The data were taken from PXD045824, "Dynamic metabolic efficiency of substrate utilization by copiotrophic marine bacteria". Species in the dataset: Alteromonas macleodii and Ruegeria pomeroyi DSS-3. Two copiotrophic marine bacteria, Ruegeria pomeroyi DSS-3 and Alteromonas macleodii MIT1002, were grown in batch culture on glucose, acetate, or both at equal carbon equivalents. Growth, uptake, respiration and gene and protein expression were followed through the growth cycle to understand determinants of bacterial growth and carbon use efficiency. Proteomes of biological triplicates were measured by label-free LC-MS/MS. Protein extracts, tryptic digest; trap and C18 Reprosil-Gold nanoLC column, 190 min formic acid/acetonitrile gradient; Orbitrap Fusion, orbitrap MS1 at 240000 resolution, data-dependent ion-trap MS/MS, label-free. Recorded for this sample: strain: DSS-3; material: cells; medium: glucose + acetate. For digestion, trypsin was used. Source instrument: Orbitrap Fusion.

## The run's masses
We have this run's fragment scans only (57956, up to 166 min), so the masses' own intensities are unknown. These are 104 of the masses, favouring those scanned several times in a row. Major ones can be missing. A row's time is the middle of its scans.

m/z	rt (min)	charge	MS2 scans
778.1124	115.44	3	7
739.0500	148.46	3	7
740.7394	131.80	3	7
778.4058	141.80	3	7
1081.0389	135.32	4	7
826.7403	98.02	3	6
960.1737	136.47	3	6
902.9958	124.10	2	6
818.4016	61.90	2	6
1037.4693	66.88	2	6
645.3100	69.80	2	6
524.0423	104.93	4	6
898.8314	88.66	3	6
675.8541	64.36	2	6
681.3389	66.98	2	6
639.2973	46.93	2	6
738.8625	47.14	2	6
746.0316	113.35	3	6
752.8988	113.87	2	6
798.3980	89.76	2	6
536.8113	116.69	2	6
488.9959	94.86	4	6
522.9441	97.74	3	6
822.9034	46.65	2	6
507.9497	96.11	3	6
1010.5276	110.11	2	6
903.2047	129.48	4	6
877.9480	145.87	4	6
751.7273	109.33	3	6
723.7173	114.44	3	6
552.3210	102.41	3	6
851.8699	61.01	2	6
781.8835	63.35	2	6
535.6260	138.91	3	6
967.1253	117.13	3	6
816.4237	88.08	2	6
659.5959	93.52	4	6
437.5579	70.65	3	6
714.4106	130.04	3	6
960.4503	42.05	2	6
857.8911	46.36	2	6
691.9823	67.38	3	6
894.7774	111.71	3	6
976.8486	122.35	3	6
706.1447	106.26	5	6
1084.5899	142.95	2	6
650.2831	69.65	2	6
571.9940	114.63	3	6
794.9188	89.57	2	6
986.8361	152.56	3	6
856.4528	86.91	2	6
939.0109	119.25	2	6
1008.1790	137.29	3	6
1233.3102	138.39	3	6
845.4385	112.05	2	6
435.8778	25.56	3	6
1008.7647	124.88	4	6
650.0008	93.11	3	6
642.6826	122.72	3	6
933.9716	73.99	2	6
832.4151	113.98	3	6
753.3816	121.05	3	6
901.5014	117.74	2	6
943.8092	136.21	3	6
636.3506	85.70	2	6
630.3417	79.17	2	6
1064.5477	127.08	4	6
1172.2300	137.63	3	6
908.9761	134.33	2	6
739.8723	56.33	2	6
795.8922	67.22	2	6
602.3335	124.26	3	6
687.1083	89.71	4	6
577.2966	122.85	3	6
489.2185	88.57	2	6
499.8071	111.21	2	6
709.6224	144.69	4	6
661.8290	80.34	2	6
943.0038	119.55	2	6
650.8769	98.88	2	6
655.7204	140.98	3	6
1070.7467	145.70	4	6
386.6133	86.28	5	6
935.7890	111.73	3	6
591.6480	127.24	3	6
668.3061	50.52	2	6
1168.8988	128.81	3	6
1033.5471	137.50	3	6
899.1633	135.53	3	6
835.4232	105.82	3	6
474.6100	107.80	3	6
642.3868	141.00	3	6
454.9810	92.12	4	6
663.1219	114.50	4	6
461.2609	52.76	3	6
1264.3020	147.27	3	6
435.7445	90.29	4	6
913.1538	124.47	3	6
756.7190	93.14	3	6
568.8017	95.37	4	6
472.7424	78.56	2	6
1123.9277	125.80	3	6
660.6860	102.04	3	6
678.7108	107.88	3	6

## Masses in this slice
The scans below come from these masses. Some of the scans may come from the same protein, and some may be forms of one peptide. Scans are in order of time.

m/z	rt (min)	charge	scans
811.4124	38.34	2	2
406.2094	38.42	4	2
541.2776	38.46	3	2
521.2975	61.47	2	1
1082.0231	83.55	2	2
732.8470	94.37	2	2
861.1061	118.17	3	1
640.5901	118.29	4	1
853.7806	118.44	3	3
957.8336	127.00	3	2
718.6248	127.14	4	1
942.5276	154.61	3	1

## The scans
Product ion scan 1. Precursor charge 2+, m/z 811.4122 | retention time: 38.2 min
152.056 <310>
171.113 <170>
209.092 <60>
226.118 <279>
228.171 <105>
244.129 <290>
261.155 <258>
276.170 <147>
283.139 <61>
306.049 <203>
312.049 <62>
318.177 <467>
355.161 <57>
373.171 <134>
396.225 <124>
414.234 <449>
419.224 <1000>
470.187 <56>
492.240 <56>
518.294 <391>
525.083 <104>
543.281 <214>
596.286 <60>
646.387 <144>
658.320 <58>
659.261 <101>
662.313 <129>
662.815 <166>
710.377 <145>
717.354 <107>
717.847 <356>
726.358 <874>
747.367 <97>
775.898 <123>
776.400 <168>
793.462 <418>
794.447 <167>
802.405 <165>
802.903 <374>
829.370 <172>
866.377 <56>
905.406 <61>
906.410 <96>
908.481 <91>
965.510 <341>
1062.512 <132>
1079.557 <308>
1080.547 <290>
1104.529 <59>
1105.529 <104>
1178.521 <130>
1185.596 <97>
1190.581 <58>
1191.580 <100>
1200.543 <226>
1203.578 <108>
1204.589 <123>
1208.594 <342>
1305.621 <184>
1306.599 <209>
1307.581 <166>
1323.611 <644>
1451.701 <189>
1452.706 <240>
Fragment assignments:
261.16,y2 +NK
318.18,y3 +G
419.22,y4 +T
518.29,y5 +V
646.39,y6 +K
793.46,y7 +F
908.48,y8 +D
965.51,y9 +G
1079.56,y10 +N
1208.59,y11 +E
1323.61,y12 +D
662.31,y12^2+
1451.70,y13 +K
726.36,y13^2+
775.90,y14^2+ +V
171.11,b2 +AV
414.23,b4 +KD
543.28,b5 +E
829.37,b8 +NGD
1104.53,b10 +FK
244.13,y2-NH3
1062.51,y10-NH3
1190.58,y11-H2O
1191.58,y11-NH3
596.29,y11-NH3^2+
1305.62,y12-H2O
1306.60,y12-NH3
717.35,y13-H2O^2+
717.85,y13-NH3^2+
396.23,b4-H2O
1185.60,b11-H2O
802.41,precursor-H2O^2+
802.90,precursor-NH3^2+
228.17,VK internal
276.17,FK internal
355.16,KDE-H2O internal
373.17,KDE internal
662.82,y12^2+ isotope
776.40,y14^2+ isotope
1452.71,y13 isotope
Putative peptide: AVKDENGDFKVTGNK
How sure: confident, 99%
Protein: Isobutyryl-CoA dehydrogenase (SPO0693, Q5LVK7)

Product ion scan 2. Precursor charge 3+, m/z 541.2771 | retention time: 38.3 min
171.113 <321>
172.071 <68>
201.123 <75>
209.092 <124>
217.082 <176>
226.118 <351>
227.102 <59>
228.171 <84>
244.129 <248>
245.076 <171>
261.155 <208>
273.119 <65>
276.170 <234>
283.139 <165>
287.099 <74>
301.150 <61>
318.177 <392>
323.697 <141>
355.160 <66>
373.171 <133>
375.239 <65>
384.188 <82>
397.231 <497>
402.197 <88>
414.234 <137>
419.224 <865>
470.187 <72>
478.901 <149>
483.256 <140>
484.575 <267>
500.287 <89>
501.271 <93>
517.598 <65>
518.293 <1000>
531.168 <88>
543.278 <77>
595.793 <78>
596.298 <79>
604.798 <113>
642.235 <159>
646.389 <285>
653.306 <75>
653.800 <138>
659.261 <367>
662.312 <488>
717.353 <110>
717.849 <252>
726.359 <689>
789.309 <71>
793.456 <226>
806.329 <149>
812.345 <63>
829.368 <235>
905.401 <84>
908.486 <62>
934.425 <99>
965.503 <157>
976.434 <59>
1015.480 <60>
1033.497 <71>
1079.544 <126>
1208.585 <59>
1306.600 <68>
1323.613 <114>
Same neutral mass as scan 1, in a different charge state and at about the same time. Recurring here: scan 1's y7, y8, y9, y10, y11, y12, y12^2+ and y13^2+.
Fragment assignments:
261.16,y2 +NK
318.18,y3 +G
419.22,y4 +T
518.29,y5 +V
646.39,y6 +K
323.70,y6^2+
793.46,y7 +F
397.23,y7^2+
908.49,y8 +D
965.50,y9 +G
483.26,y9^2+
1079.54,y10 +N
1208.59,y11 +E
604.80,y11^2+
1323.61,y12 +D
662.31,y12^2+
726.36,y13^2+ +K
484.58,y13^3+
517.60,y14^3+ +V
171.11,b2 +AV
414.23,b4 +KD
543.28,b5 +E
829.37,b8 +NGD
976.43,b9 +F
244.13,y2-NH3
301.15,y3-NH3
402.20,y4-NH3
500.29,y5-H2O
501.27,y5-NH3
595.79,y11-H2O^2+
1306.60,y12-NH3
653.31,y12-H2O^2+
653.80,y12-NH3^2+
717.35,y13-H2O^2+
717.85,y13-NH3^2+
812.35,b8-NH3
172.07,NG internal
201.12,VT internal
217.08,DE-CO internal
228.17,VK internal
245.08,DE internal
273.12,TGN internal
276.17,FK internal
287.10,NGD internal
355.16,KDE-H2O internal
373.17,KDE internal
375.24,FKV internal
596.30,y11-H2O^2+ isotope
Putative peptide: AVKDENGDFKVTGNK
How sure: confident, 99%
Protein: Isobutyryl-CoA dehydrogenase (SPO0693, Q5LVK7)

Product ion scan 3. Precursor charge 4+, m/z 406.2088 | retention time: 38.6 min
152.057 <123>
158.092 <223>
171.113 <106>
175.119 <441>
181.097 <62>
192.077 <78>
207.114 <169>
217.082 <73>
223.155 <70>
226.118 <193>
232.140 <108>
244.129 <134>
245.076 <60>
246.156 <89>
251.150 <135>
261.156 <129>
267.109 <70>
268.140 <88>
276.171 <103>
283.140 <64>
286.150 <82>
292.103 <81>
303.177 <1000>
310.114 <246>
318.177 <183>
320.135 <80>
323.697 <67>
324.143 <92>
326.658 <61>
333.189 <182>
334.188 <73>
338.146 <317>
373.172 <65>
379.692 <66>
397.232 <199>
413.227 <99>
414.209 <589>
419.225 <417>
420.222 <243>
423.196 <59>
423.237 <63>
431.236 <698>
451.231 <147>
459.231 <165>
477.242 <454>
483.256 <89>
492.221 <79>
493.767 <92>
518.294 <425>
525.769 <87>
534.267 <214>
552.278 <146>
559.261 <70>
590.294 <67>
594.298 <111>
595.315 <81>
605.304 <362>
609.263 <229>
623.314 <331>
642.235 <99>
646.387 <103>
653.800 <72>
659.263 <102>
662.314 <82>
Same neutral mass as scan 2, at another charge and at about the same time. Recurring here: scan 2's y3, y4, y5, y6, y6^2+, y7^2+, y9^2+ and y12^2+.
Fragment assignments:
261.16,y2 +NK
318.18,y3 +G
419.23,y4 +T
518.29,y5 +V
646.39,y6 +K
323.70,y6^2+
397.23,y7^2+ +F
483.26,y9^2+ +GD
662.31,y12^2+ +DEN
171.11,b2 +AV
244.13,y2-NH3
653.80,y12-NH3^2+
Putative peptide: AVKDENGDFKVTGNK
How sure: confident, 99%
Protein: Isobutyryl-CoA dehydrogenase (SPO0693, Q5LVK7)
Another precursor seems to contribute: AEHLTAYQGAR/3 at m/z 406.21, with y1 175.12, y2 246.16, y3 303.18, b3 338.15, y4 431.24, b4 451.23, b5 552.28, y5 594.30, b6 623.31

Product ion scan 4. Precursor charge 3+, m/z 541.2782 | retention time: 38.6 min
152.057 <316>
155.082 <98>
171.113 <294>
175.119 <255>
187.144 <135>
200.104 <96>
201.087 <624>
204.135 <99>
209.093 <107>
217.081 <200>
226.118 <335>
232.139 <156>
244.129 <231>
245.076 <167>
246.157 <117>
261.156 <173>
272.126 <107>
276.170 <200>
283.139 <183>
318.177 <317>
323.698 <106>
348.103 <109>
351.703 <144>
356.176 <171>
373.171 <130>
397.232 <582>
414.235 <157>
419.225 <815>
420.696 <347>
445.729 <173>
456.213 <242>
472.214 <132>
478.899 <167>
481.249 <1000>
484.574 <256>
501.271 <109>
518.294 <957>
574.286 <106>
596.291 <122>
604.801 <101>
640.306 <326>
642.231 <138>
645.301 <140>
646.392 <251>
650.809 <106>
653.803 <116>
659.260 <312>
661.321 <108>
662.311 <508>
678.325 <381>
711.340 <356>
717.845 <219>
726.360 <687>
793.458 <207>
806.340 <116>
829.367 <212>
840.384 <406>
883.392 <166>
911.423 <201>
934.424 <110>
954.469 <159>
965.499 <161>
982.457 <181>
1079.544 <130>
Same neutral mass as scan 1, in a different charge state and at about the same time. Recurring here: scan 1's y4, y5, y6, y7, y9, y10, y12^2+ and y13^2+.
Fragment assignments:
261.16,y2 +NK
318.18,y3 +G
419.23,y4 +T
518.29,y5 +V
646.39,y6 +K
323.70,y6^2+
793.46,y7 +F
397.23,y7^2+
965.50,y9 +GD
1079.54,y10 +N
604.80,y11^2+ +E
662.31,y12^2+ +D
726.36,y13^2+ +K
484.57,y13^3+
171.11,b2 +AV
414.24,b4 +KD
829.37,b8
244.13,y2-NH3
501.27,y5-NH3
596.29,y11-NH3^2+
653.80,y12-NH3^2+
717.85,y13-NH3^2+
217.08,DE-CO internal
245.08,DE internal
276.17,FK internal
373.17,KDE internal
Putative peptide: AVKDENGDFKVTGNK
How sure: confident, 99%
Protein: Isobutyryl-CoA dehydrogenase (SPO0693, Q5LVK7)

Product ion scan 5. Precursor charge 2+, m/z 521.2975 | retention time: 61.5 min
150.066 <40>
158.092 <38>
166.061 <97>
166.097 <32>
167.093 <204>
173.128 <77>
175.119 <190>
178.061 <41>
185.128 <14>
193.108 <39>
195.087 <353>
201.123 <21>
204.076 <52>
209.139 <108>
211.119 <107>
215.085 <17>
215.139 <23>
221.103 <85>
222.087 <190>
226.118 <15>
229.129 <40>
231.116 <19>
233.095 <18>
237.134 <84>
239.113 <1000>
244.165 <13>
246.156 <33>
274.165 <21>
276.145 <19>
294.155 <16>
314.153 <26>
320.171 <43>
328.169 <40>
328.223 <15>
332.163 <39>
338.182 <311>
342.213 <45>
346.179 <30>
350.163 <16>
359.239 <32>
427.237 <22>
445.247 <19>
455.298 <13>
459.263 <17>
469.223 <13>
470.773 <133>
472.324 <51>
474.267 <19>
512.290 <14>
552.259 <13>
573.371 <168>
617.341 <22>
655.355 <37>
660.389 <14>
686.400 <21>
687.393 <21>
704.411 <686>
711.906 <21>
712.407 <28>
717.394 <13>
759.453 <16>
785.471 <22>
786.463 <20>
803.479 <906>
Fragment assignments:
175.12,y1 +R
246.16,y2 +A
359.24,y3 +L
472.32,y4 +L
573.37,y5 +T
704.41,y6 +M
803.48,y7 +V
470.77,y8^2+ +H
239.11,b2 +TH
338.18,b3 +V
469.22,b4 +M
158.09,y1-NH3
229.13,y2-NH3
342.21,y3-NH3
455.30,y4-NH3
686.40,y6-H2O
785.47,y7-H2O
221.10,b2-H2O
320.17,b3-H2O
552.26,b5-H2O
211.12,a2
512.29,precursor-H2O^2+
185.13,LA internal
209.14,HV-CO internal
215.09,MT-H2O internal
215.14,TL internal
231.12,VM internal
233.10,MT internal
237.13,HV internal
314.15,VMT-H2O internal
328.17,MTL-H2O internal
328.22,TLL internal
332.16,VMT internal
346.18,MTL internal
445.25,VMTL internal
459.26,MTLL internal
Putative peptide: THVMTLLAR
How sure: confident, 99%
Protein: Isobutyryl-CoA dehydrogenase (SPO0693, Q5LVK7)

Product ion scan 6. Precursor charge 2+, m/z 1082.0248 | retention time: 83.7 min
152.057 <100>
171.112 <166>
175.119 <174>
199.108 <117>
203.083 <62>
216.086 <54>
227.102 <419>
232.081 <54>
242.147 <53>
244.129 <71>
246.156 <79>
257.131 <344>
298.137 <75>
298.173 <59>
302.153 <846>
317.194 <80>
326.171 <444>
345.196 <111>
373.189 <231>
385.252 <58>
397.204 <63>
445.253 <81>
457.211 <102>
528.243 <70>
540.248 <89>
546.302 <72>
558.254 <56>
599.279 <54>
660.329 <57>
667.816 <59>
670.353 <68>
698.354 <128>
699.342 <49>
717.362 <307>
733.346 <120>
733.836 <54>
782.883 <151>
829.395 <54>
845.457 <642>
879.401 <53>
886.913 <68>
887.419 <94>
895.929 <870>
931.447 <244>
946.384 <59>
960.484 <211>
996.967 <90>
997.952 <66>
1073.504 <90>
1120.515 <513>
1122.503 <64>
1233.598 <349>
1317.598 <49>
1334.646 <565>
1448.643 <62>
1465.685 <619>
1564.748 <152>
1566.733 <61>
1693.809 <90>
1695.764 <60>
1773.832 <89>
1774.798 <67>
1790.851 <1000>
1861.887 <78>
Fragment assignments:
175.12,y1 +R
246.16,y2 +A
317.19,y3 +A
445.25,y4 +Q
546.30,y5 +T
717.36,y7 +GN
845.46,y8 +K
960.48,y9 +D
1120.52,y10 +C(cam)
1233.60,y11 +L
1334.65,y12 +T
1465.69,y13 +M
733.35,y13^2+
1564.75,y14 +V
782.88,y14^2+
1693.81,y15 +E
1790.85,y16 +P
895.93,y16^2+
1861.89,y17 +A
931.45,y17^2+
996.97,y18^2+ +M
171.11,b2 +GL
302.15,b3 +M
373.19,b4 +A
698.35,b7 +PEV
829.40,b8 +M
1773.83,y16-NH3
887.42,y16-NH3^2+
345.20,a4
1073.50,precursor-NH3^2+
199.11,PE-CO internal
203.08,MA internal
227.10,PE internal
244.13,DK internal
326.17,PEV internal
457.21,PEVM internal
Putative peptide: GLMAPEVMTLC(cam)DKGNTQAAR
How sure: confident, 99%
Protein: Isobutyryl-CoA dehydrogenase (SPO0693, Q5LVK7)

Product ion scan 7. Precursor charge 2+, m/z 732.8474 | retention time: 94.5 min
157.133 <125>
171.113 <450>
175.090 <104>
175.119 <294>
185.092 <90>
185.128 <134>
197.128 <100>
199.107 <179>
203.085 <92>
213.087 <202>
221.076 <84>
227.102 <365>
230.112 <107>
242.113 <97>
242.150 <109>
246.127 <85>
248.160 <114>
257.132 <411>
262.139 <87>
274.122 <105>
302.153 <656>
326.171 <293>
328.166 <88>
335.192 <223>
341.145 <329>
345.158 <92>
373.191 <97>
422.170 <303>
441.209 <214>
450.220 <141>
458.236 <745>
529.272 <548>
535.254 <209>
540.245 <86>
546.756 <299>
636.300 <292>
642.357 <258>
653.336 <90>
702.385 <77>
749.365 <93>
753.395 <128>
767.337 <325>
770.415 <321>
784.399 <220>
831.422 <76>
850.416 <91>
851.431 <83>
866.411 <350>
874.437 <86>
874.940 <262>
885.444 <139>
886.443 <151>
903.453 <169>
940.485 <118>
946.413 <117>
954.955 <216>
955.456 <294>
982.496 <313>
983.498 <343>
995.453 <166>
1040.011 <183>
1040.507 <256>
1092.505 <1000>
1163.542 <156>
Compared with scan 6, the neutral mass is about 698.35 Da lighter. Recurring here: that scan's b2, b3 and b4. Shifted by that mass: scan 6's y10 to 422.17 (y3 here), y11 to 535.25 (y4 here), y12 to 636.30 (y5 here), y13 to 767.34 (y6 here), y14 to 866.41 (y7 here).
Fragment assignments:
262.14,y2 +DK
422.17,y3 +C(cam)
535.25,y4 +L
636.30,y5 +T
767.34,y6 +M
866.41,y7 +V
995.45,y8 +E
1092.51,y9 +P
546.76,y9^2+
1163.54,y10 +A
171.11,b2 +GL
302.15,b3 +M
373.19,b4 +A
326.17,PEV internal
Putative peptide: GLMAPEVMTLC(cam)DK
How sure: confident, 99%
Protein: Isobutyryl-CoA dehydrogenase (SPO0693, Q5LVK7)

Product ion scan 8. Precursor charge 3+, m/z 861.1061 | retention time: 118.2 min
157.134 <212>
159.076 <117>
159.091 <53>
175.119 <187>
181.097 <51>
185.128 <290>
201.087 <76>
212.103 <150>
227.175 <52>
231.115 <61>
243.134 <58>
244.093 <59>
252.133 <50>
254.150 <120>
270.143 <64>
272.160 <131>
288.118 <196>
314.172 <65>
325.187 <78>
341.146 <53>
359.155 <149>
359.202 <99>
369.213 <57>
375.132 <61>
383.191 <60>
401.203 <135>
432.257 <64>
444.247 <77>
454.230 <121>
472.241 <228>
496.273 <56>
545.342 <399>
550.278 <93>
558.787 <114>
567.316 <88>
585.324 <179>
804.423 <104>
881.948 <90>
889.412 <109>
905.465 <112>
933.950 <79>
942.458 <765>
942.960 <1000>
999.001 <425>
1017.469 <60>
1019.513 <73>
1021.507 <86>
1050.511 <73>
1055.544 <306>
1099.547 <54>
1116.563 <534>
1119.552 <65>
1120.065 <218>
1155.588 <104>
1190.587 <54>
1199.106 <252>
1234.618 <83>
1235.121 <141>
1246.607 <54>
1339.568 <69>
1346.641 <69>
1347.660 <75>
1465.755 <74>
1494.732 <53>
Fragment assignments:
175.12,y1 +R
432.26,y4 +GSL
545.34,y5 +L
804.42,y8 +GSD
905.47,y9 +T
1019.51,y10 +N
1116.56,y11 +P
558.79,y11^2+
942.46,y18^2+
999.00,y19^2+ +L
1055.54,y20^2+ +I
1120.07,y21^2+ +E
1155.59,y22^2+ +A
1199.11,y23^2+ +S
1234.62,y24^2+ +A
185.13,b2 +IA
272.16,b3 +S
472.24,b5 +AE
585.32,b6 +I
1465.76,b14
1099.55,y11-NH3
550.28,y11-NH3^2+
933.95,y18-NH3^2+
1190.59,y23-NH3^2+
254.15,b3-H2O
325.19,b4-H2O
454.23,b5-H2O
567.32,b6-H2O
157.13,a2
444.25,a5
159.08,AS internal
201.09,AE internal
212.10,PN internal
227.18,IL internal
243.13,EI internal
252.13,PTA-H2O internal
270.14,PTA internal
288.12,SAE internal
314.17,AEI internal
359.16,ASAE internal
369.21,PTAV internal
401.20,SAEI internal
942.96,y18^2+ isotope
1235.12,y24^2+ isotope
Putative peptide: IASAEILPTAVFTEPNTGSDLGSLR and a sodium ion in place of a proton (+21.982 Da), position not fixed by the fragments
How sure: probable, 90%
Protein: Isobutyryl-CoA dehydrogenase (SPO0693, Q5LVK7)

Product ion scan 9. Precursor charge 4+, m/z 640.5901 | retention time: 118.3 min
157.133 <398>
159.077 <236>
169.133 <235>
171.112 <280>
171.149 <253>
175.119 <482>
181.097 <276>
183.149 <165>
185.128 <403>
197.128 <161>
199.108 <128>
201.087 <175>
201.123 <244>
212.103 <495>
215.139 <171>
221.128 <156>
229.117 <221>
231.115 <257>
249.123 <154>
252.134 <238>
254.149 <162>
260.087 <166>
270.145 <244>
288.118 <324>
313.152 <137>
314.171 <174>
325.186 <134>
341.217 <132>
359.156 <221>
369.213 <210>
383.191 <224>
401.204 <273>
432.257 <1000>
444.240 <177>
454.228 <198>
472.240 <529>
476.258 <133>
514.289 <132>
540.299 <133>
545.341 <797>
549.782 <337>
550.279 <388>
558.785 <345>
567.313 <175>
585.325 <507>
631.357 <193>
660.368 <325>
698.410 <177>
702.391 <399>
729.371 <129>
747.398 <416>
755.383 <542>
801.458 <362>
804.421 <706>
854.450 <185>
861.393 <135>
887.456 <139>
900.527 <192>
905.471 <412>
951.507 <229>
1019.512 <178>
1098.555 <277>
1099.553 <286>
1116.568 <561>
Against scan 8, this peptide measures about 21.97 Da lighter. The peaks in common include that scan's y1, y4, y5, y8, y9, y10, y11 and y11^2+.
Fragment assignments:
175.12,y1 +R
432.26,y4 +GSL
545.34,y5 +L
660.37,y6 +D
747.40,y7 +S
804.42,y8 +G
905.47,y9 +T
1019.51,y10 +N
1116.57,y11 +P
558.79,y11^2+
185.13,b2 +IA
472.24,b5 +SAE
585.33,b6 +I
698.41,b7 +L
887.46,y9-H2O
1098.56,y11-H2O
549.78,y11-H2O^2+
254.15,b3-H2O
325.19,b4-H2O
454.23,b5-H2O
567.31,b6-H2O
157.13,a2
159.08,AS internal
171.11,AV internal
181.10,PT-H2O internal
199.11,PT internal
201.09,AE internal
201.12,SL internal
212.10,PN internal
221.13,FT-CO internal
229.12,DL internal
231.12,FT-H2O internal
249.12,FT internal
252.13,PTA-H2O internal
260.09,GSD internal
270.15,PTA internal
288.12,SAE internal
313.15,PNT internal
314.17,AEI internal
359.16,ASAE internal
369.21,PTAV internal
401.20,SAEI internal
550.28,y11-H2O^2+ isotope
1099.55,y11-H2O isotope
Putative peptide: IASAEILPTAVFTEPNTGSDLGSLR
How sure: confident, 99%
Protein: Isobutyryl-CoA dehydrogenase (SPO0693, Q5LVK7)

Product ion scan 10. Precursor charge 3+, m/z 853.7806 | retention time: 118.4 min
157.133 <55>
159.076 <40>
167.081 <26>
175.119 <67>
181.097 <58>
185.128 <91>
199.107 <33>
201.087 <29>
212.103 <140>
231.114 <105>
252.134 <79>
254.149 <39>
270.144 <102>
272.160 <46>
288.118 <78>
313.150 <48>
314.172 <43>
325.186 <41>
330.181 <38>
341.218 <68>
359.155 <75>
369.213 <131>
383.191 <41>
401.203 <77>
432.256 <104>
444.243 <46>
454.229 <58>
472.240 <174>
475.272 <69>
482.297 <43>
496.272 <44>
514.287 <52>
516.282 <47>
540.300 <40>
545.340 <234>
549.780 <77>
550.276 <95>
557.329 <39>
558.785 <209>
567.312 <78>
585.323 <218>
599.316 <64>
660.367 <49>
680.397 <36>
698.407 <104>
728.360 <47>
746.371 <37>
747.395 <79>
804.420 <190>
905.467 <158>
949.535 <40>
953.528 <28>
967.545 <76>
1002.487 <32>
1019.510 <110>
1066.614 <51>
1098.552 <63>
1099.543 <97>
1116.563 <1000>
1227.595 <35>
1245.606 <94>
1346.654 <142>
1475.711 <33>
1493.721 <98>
Same neutral mass as scan 9, at another charge and at about the same time. Shared peaks include scan 9's y5, y6, y7, y8, y9, y10, y11 and y11^2+.
Fragment assignments:
175.12,y1 +R
432.26,y4 +GSL
545.34,y5 +L
660.37,y6 +D
747.40,y7 +S
804.42,y8 +G
905.47,y9 +T
1019.51,y10 +N
1116.56,y11 +P
558.79,y11^2+
1245.61,y12 +E
1346.65,y13 +T
1493.72,y14 +F
185.13,b2 +IA
272.16,b3 +S
472.24,b5 +AE
585.32,b6 +I
698.41,b7 +L
967.55,b10 +PTA
1066.61,b11 +V
1002.49,y10-NH3
1098.55,y11-H2O
1099.54,y11-NH3
549.78,y11-H2O^2+
550.28,y11-NH3^2+
1227.60,y12-H2O
1475.71,y14-H2O
254.15,b3-H2O
325.19,b4-H2O
454.23,b5-H2O
567.31,b6-H2O
680.40,b7-H2O
949.54,b10-H2O
157.13,a2
444.24,a5
557.33,a6
159.08,AS internal
181.10,PT-H2O internal
199.11,PT internal
201.09,AE internal
212.10,PN internal
252.13,PTA-H2O internal
270.14,PTA internal
288.12,SAE internal
313.15,PNT internal
314.17,AEI internal
359.16,ASAE internal
369.21,PTAV internal
401.20,SAEI internal
516.28,PTAVF internal
Putative peptide: IASAEILPTAVFTEPNTGSDLGSLR
How sure: confident, 99%
Protein: Isobutyryl-CoA dehydrogenase (SPO0693, Q5LVK7)

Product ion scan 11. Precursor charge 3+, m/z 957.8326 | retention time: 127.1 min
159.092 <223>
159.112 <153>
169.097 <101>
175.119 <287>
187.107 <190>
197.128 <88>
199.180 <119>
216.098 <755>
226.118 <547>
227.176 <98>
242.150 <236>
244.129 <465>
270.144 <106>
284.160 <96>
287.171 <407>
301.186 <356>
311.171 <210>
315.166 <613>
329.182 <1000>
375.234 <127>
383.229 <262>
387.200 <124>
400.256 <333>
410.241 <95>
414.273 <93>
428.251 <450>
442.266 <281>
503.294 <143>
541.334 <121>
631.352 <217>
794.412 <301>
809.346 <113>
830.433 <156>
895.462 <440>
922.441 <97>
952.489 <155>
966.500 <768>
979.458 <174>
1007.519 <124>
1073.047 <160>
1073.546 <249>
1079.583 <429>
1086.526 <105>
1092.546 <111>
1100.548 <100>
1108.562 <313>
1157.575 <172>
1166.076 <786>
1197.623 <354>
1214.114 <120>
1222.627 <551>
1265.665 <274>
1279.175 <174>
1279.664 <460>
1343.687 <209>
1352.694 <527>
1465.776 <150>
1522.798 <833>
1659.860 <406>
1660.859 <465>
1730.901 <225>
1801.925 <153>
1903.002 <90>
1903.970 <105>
Fragment assignments:
175.12,y1 +R
375.23,y3 +SL
503.29,y4 +Q
631.35,y5 +Q
794.41,y6 +Y
895.46,y7 +T
966.50,y8 +A
1079.58,y9 +L
1265.67,y10 +W
1352.69,y11 +S
1465.78,y12 +L
1522.80,y13 +G
1659.86,y14 +H
830.43,y14^2+
1730.90,y15 +A
1801.93,y16 +A
1073.05,y19^2+ +NQT
1108.56,y20^2+ +A
1166.08,y21^2+ +D
1222.63,y22^2+ +I
187.11,b2 +VS
244.13,b3 +G
315.17,b4 +A
428.25,b5 +L
541.33,b6 +I
1007.52,y18-NH3^2+
1214.11,y22-NH3^2+
169.10,b2-H2O
226.12,b3-H2O
410.24,b5-H2O
159.11,a2
287.17,a4
400.26,a5
199.18,LI-CO internal
216.10,QS internal
227.18,LI internal
242.15,GAL internal
311.17,QSL-H2O internal
329.18,QSL internal
387.20,LSW internal
159.09,Imm-W
1073.55,y19^2+ isotope
1660.86,y14 isotope
Putative peptide: VSGALIDANQTAAHGLSWLATYQQSLR
How sure: possible, 50%
Other contenders: VSGALLDANQTAAHGLSWLATYQQSLR (possible, 50%)
Mass alone cannot separate the I and L versions.
Protein: Isobutyryl-CoA dehydrogenase (SPO0693, Q5LVK7)

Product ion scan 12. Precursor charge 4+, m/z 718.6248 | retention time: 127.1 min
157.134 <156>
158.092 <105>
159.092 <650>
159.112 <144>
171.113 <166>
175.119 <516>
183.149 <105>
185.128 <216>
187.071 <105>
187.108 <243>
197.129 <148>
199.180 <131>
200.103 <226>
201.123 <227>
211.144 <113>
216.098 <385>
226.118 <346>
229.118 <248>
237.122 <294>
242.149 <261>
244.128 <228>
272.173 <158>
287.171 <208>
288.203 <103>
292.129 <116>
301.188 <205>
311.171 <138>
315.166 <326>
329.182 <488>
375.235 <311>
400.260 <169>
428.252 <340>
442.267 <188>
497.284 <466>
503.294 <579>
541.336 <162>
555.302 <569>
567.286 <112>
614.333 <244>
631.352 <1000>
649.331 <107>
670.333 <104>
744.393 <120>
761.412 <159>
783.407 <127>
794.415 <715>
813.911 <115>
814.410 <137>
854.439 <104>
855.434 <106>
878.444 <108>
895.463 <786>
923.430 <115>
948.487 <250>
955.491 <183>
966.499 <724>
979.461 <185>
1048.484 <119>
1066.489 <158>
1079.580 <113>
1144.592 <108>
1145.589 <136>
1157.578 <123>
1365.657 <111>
Fragment assignments:
175.12,y1 +R
288.20,y2 +L
375.24,y3 +S
503.29,y4 +Q
631.35,y5 +Q
794.42,y6 +Y
895.46,y7 +T
966.50,y8 +A
1079.58,y9 +L
187.11,b2 +VS
244.13,b3 +G
315.17,b4 +A
428.25,b5 +L
541.34,b6 +I
158.09,y1-NH3
878.44,y7-NH3
948.49,y8-H2O
226.12,b3-H2O
159.11,a2
287.17,a4
157.13,AL-CO internal
171.11,GL internal
185.13,AL internal
187.07,DA internal
201.12,LS internal
216.10,QS internal
229.12,ID internal
242.15,GAL internal
292.13,YQ internal
311.17,QSL-H2O internal
329.18,QSL internal
159.09,Imm-W
Putative peptide: VSGALIDANQTAAHGLSWLATYQQSLR
How sure: possible, 50%
Other contenders: VSGALLDANQTAAHGLSWLATYQQSLR (possible, 50%)
Mass alone cannot separate the I and L versions.
Protein: Isobutyryl-CoA dehydrogenase (SPO0693, Q5LVK7)

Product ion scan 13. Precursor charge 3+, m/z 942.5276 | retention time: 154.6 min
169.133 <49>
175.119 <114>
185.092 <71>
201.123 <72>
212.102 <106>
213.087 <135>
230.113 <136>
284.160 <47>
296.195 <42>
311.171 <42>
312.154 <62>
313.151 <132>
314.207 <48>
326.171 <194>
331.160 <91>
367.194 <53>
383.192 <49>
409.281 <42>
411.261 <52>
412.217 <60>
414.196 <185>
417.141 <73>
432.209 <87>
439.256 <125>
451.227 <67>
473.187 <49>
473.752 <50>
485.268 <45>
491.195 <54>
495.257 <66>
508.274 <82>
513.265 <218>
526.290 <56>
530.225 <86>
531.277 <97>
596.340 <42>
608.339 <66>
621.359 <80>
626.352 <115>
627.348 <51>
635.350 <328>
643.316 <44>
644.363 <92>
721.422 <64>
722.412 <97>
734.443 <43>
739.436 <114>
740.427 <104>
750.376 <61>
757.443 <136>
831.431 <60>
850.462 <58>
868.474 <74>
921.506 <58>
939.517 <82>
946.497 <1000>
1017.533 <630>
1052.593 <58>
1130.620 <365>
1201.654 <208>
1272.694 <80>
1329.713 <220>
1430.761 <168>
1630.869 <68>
Fragment assignments:
175.12,y1 +R
451.23,y3 +FE
635.35,y5 +AL
750.38,y6 +D
946.50,y8 +PV
473.75,y8^2+
1017.53,y9 +A
1130.62,y10 +L
1201.65,y11 +A
1272.69,y12 +A
1329.71,y13 +G
1430.76,y14 +T
1630.87,y16 +SL
331.16,b3 +TTQ
432.21,b4 +T
531.28,b5 +V
644.36,b6 +L
757.44,b7 +L
831.43,y7-H2O
185.09,b2-H2O
313.15,b3-H2O
414.20,b4-H2O
513.27,b5-H2O
626.35,b6-H2O
739.44,b7-H2O
201.12,TV internal
212.10,TQ-H2O internal
213.09,PD internal
230.11,TQ internal
296.20,TVL-H2O internal
312.15,PVD internal
314.21,TVL internal
326.17,LPD internal
383.19,APVD internal
439.26,LLPD internal
Putative peptide: TTQTVLLPDLLSLTGAALAPVDALFER
How sure: probable, 95%
Protein: Isobutyryl-CoA dehydrogenase (SPO0693, Q5LVK7)

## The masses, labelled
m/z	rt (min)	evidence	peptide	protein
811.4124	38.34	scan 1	AVKDENGDFKVTGNK	Isobutyryl-CoA dehydrogenase (Q5LVK7)
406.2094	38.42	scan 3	AVKDENGDFKVTGNK	Isobutyryl-CoA dehydrogenase (Q5LVK7)
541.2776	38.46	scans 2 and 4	AVKDENGDFKVTGNK	Isobutyryl-CoA dehydrogenase (Q5LVK7)
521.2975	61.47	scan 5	THVMTLLAR	Isobutyryl-CoA dehydrogenase (Q5LVK7)
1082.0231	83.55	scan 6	GLMAPEVMTLC(cam)DKGNTQAAR	Isobutyryl-CoA dehydrogenase (Q5LVK7)
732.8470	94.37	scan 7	GLMAPEVMTLC(cam)DK	Isobutyryl-CoA dehydrogenase (Q5LVK7)
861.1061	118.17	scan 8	IASAEILPTAVFTEPNTGSDLGSLR with a sodium ion in place of a proton (+21.982 Da) (unlocalised)	Isobutyryl-CoA dehydrogenase (Q5LVK7)
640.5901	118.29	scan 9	IASAEILPTAVFTEPNTGSDLGSLR	Isobutyryl-CoA dehydrogenase (Q5LVK7)
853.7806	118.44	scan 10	IASAEILPTAVFTEPNTGSDLGSLR	Isobutyryl-CoA dehydrogenase (Q5LVK7)
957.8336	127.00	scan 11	VSGALIDANQTAAHGLSWLATYQQSLR (I or L uncertain)	Isobutyryl-CoA dehydrogenase (Q5LVK7)
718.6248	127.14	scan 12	VSGALIDANQTAAHGLSWLATYQQSLR (I or L uncertain)	Isobutyryl-CoA dehydrogenase (Q5LVK7)
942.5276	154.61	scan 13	TTQTVLLPDLLSLTGAALAPVDALFER	Isobutyryl-CoA dehydrogenase (Q5LVK7)

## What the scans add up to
- Scans 1, 2, 3, 4, 5, 6, 7, 8, 9, 10, 11, 12 and 13: 7 peptides of Isobutyryl-CoA dehydrogenase (SPO0693, Q5LVK7). These scans cover residues 12-38, 53-79, 139-158, 288-312, 315-329 and 338-346 of its 564 residues.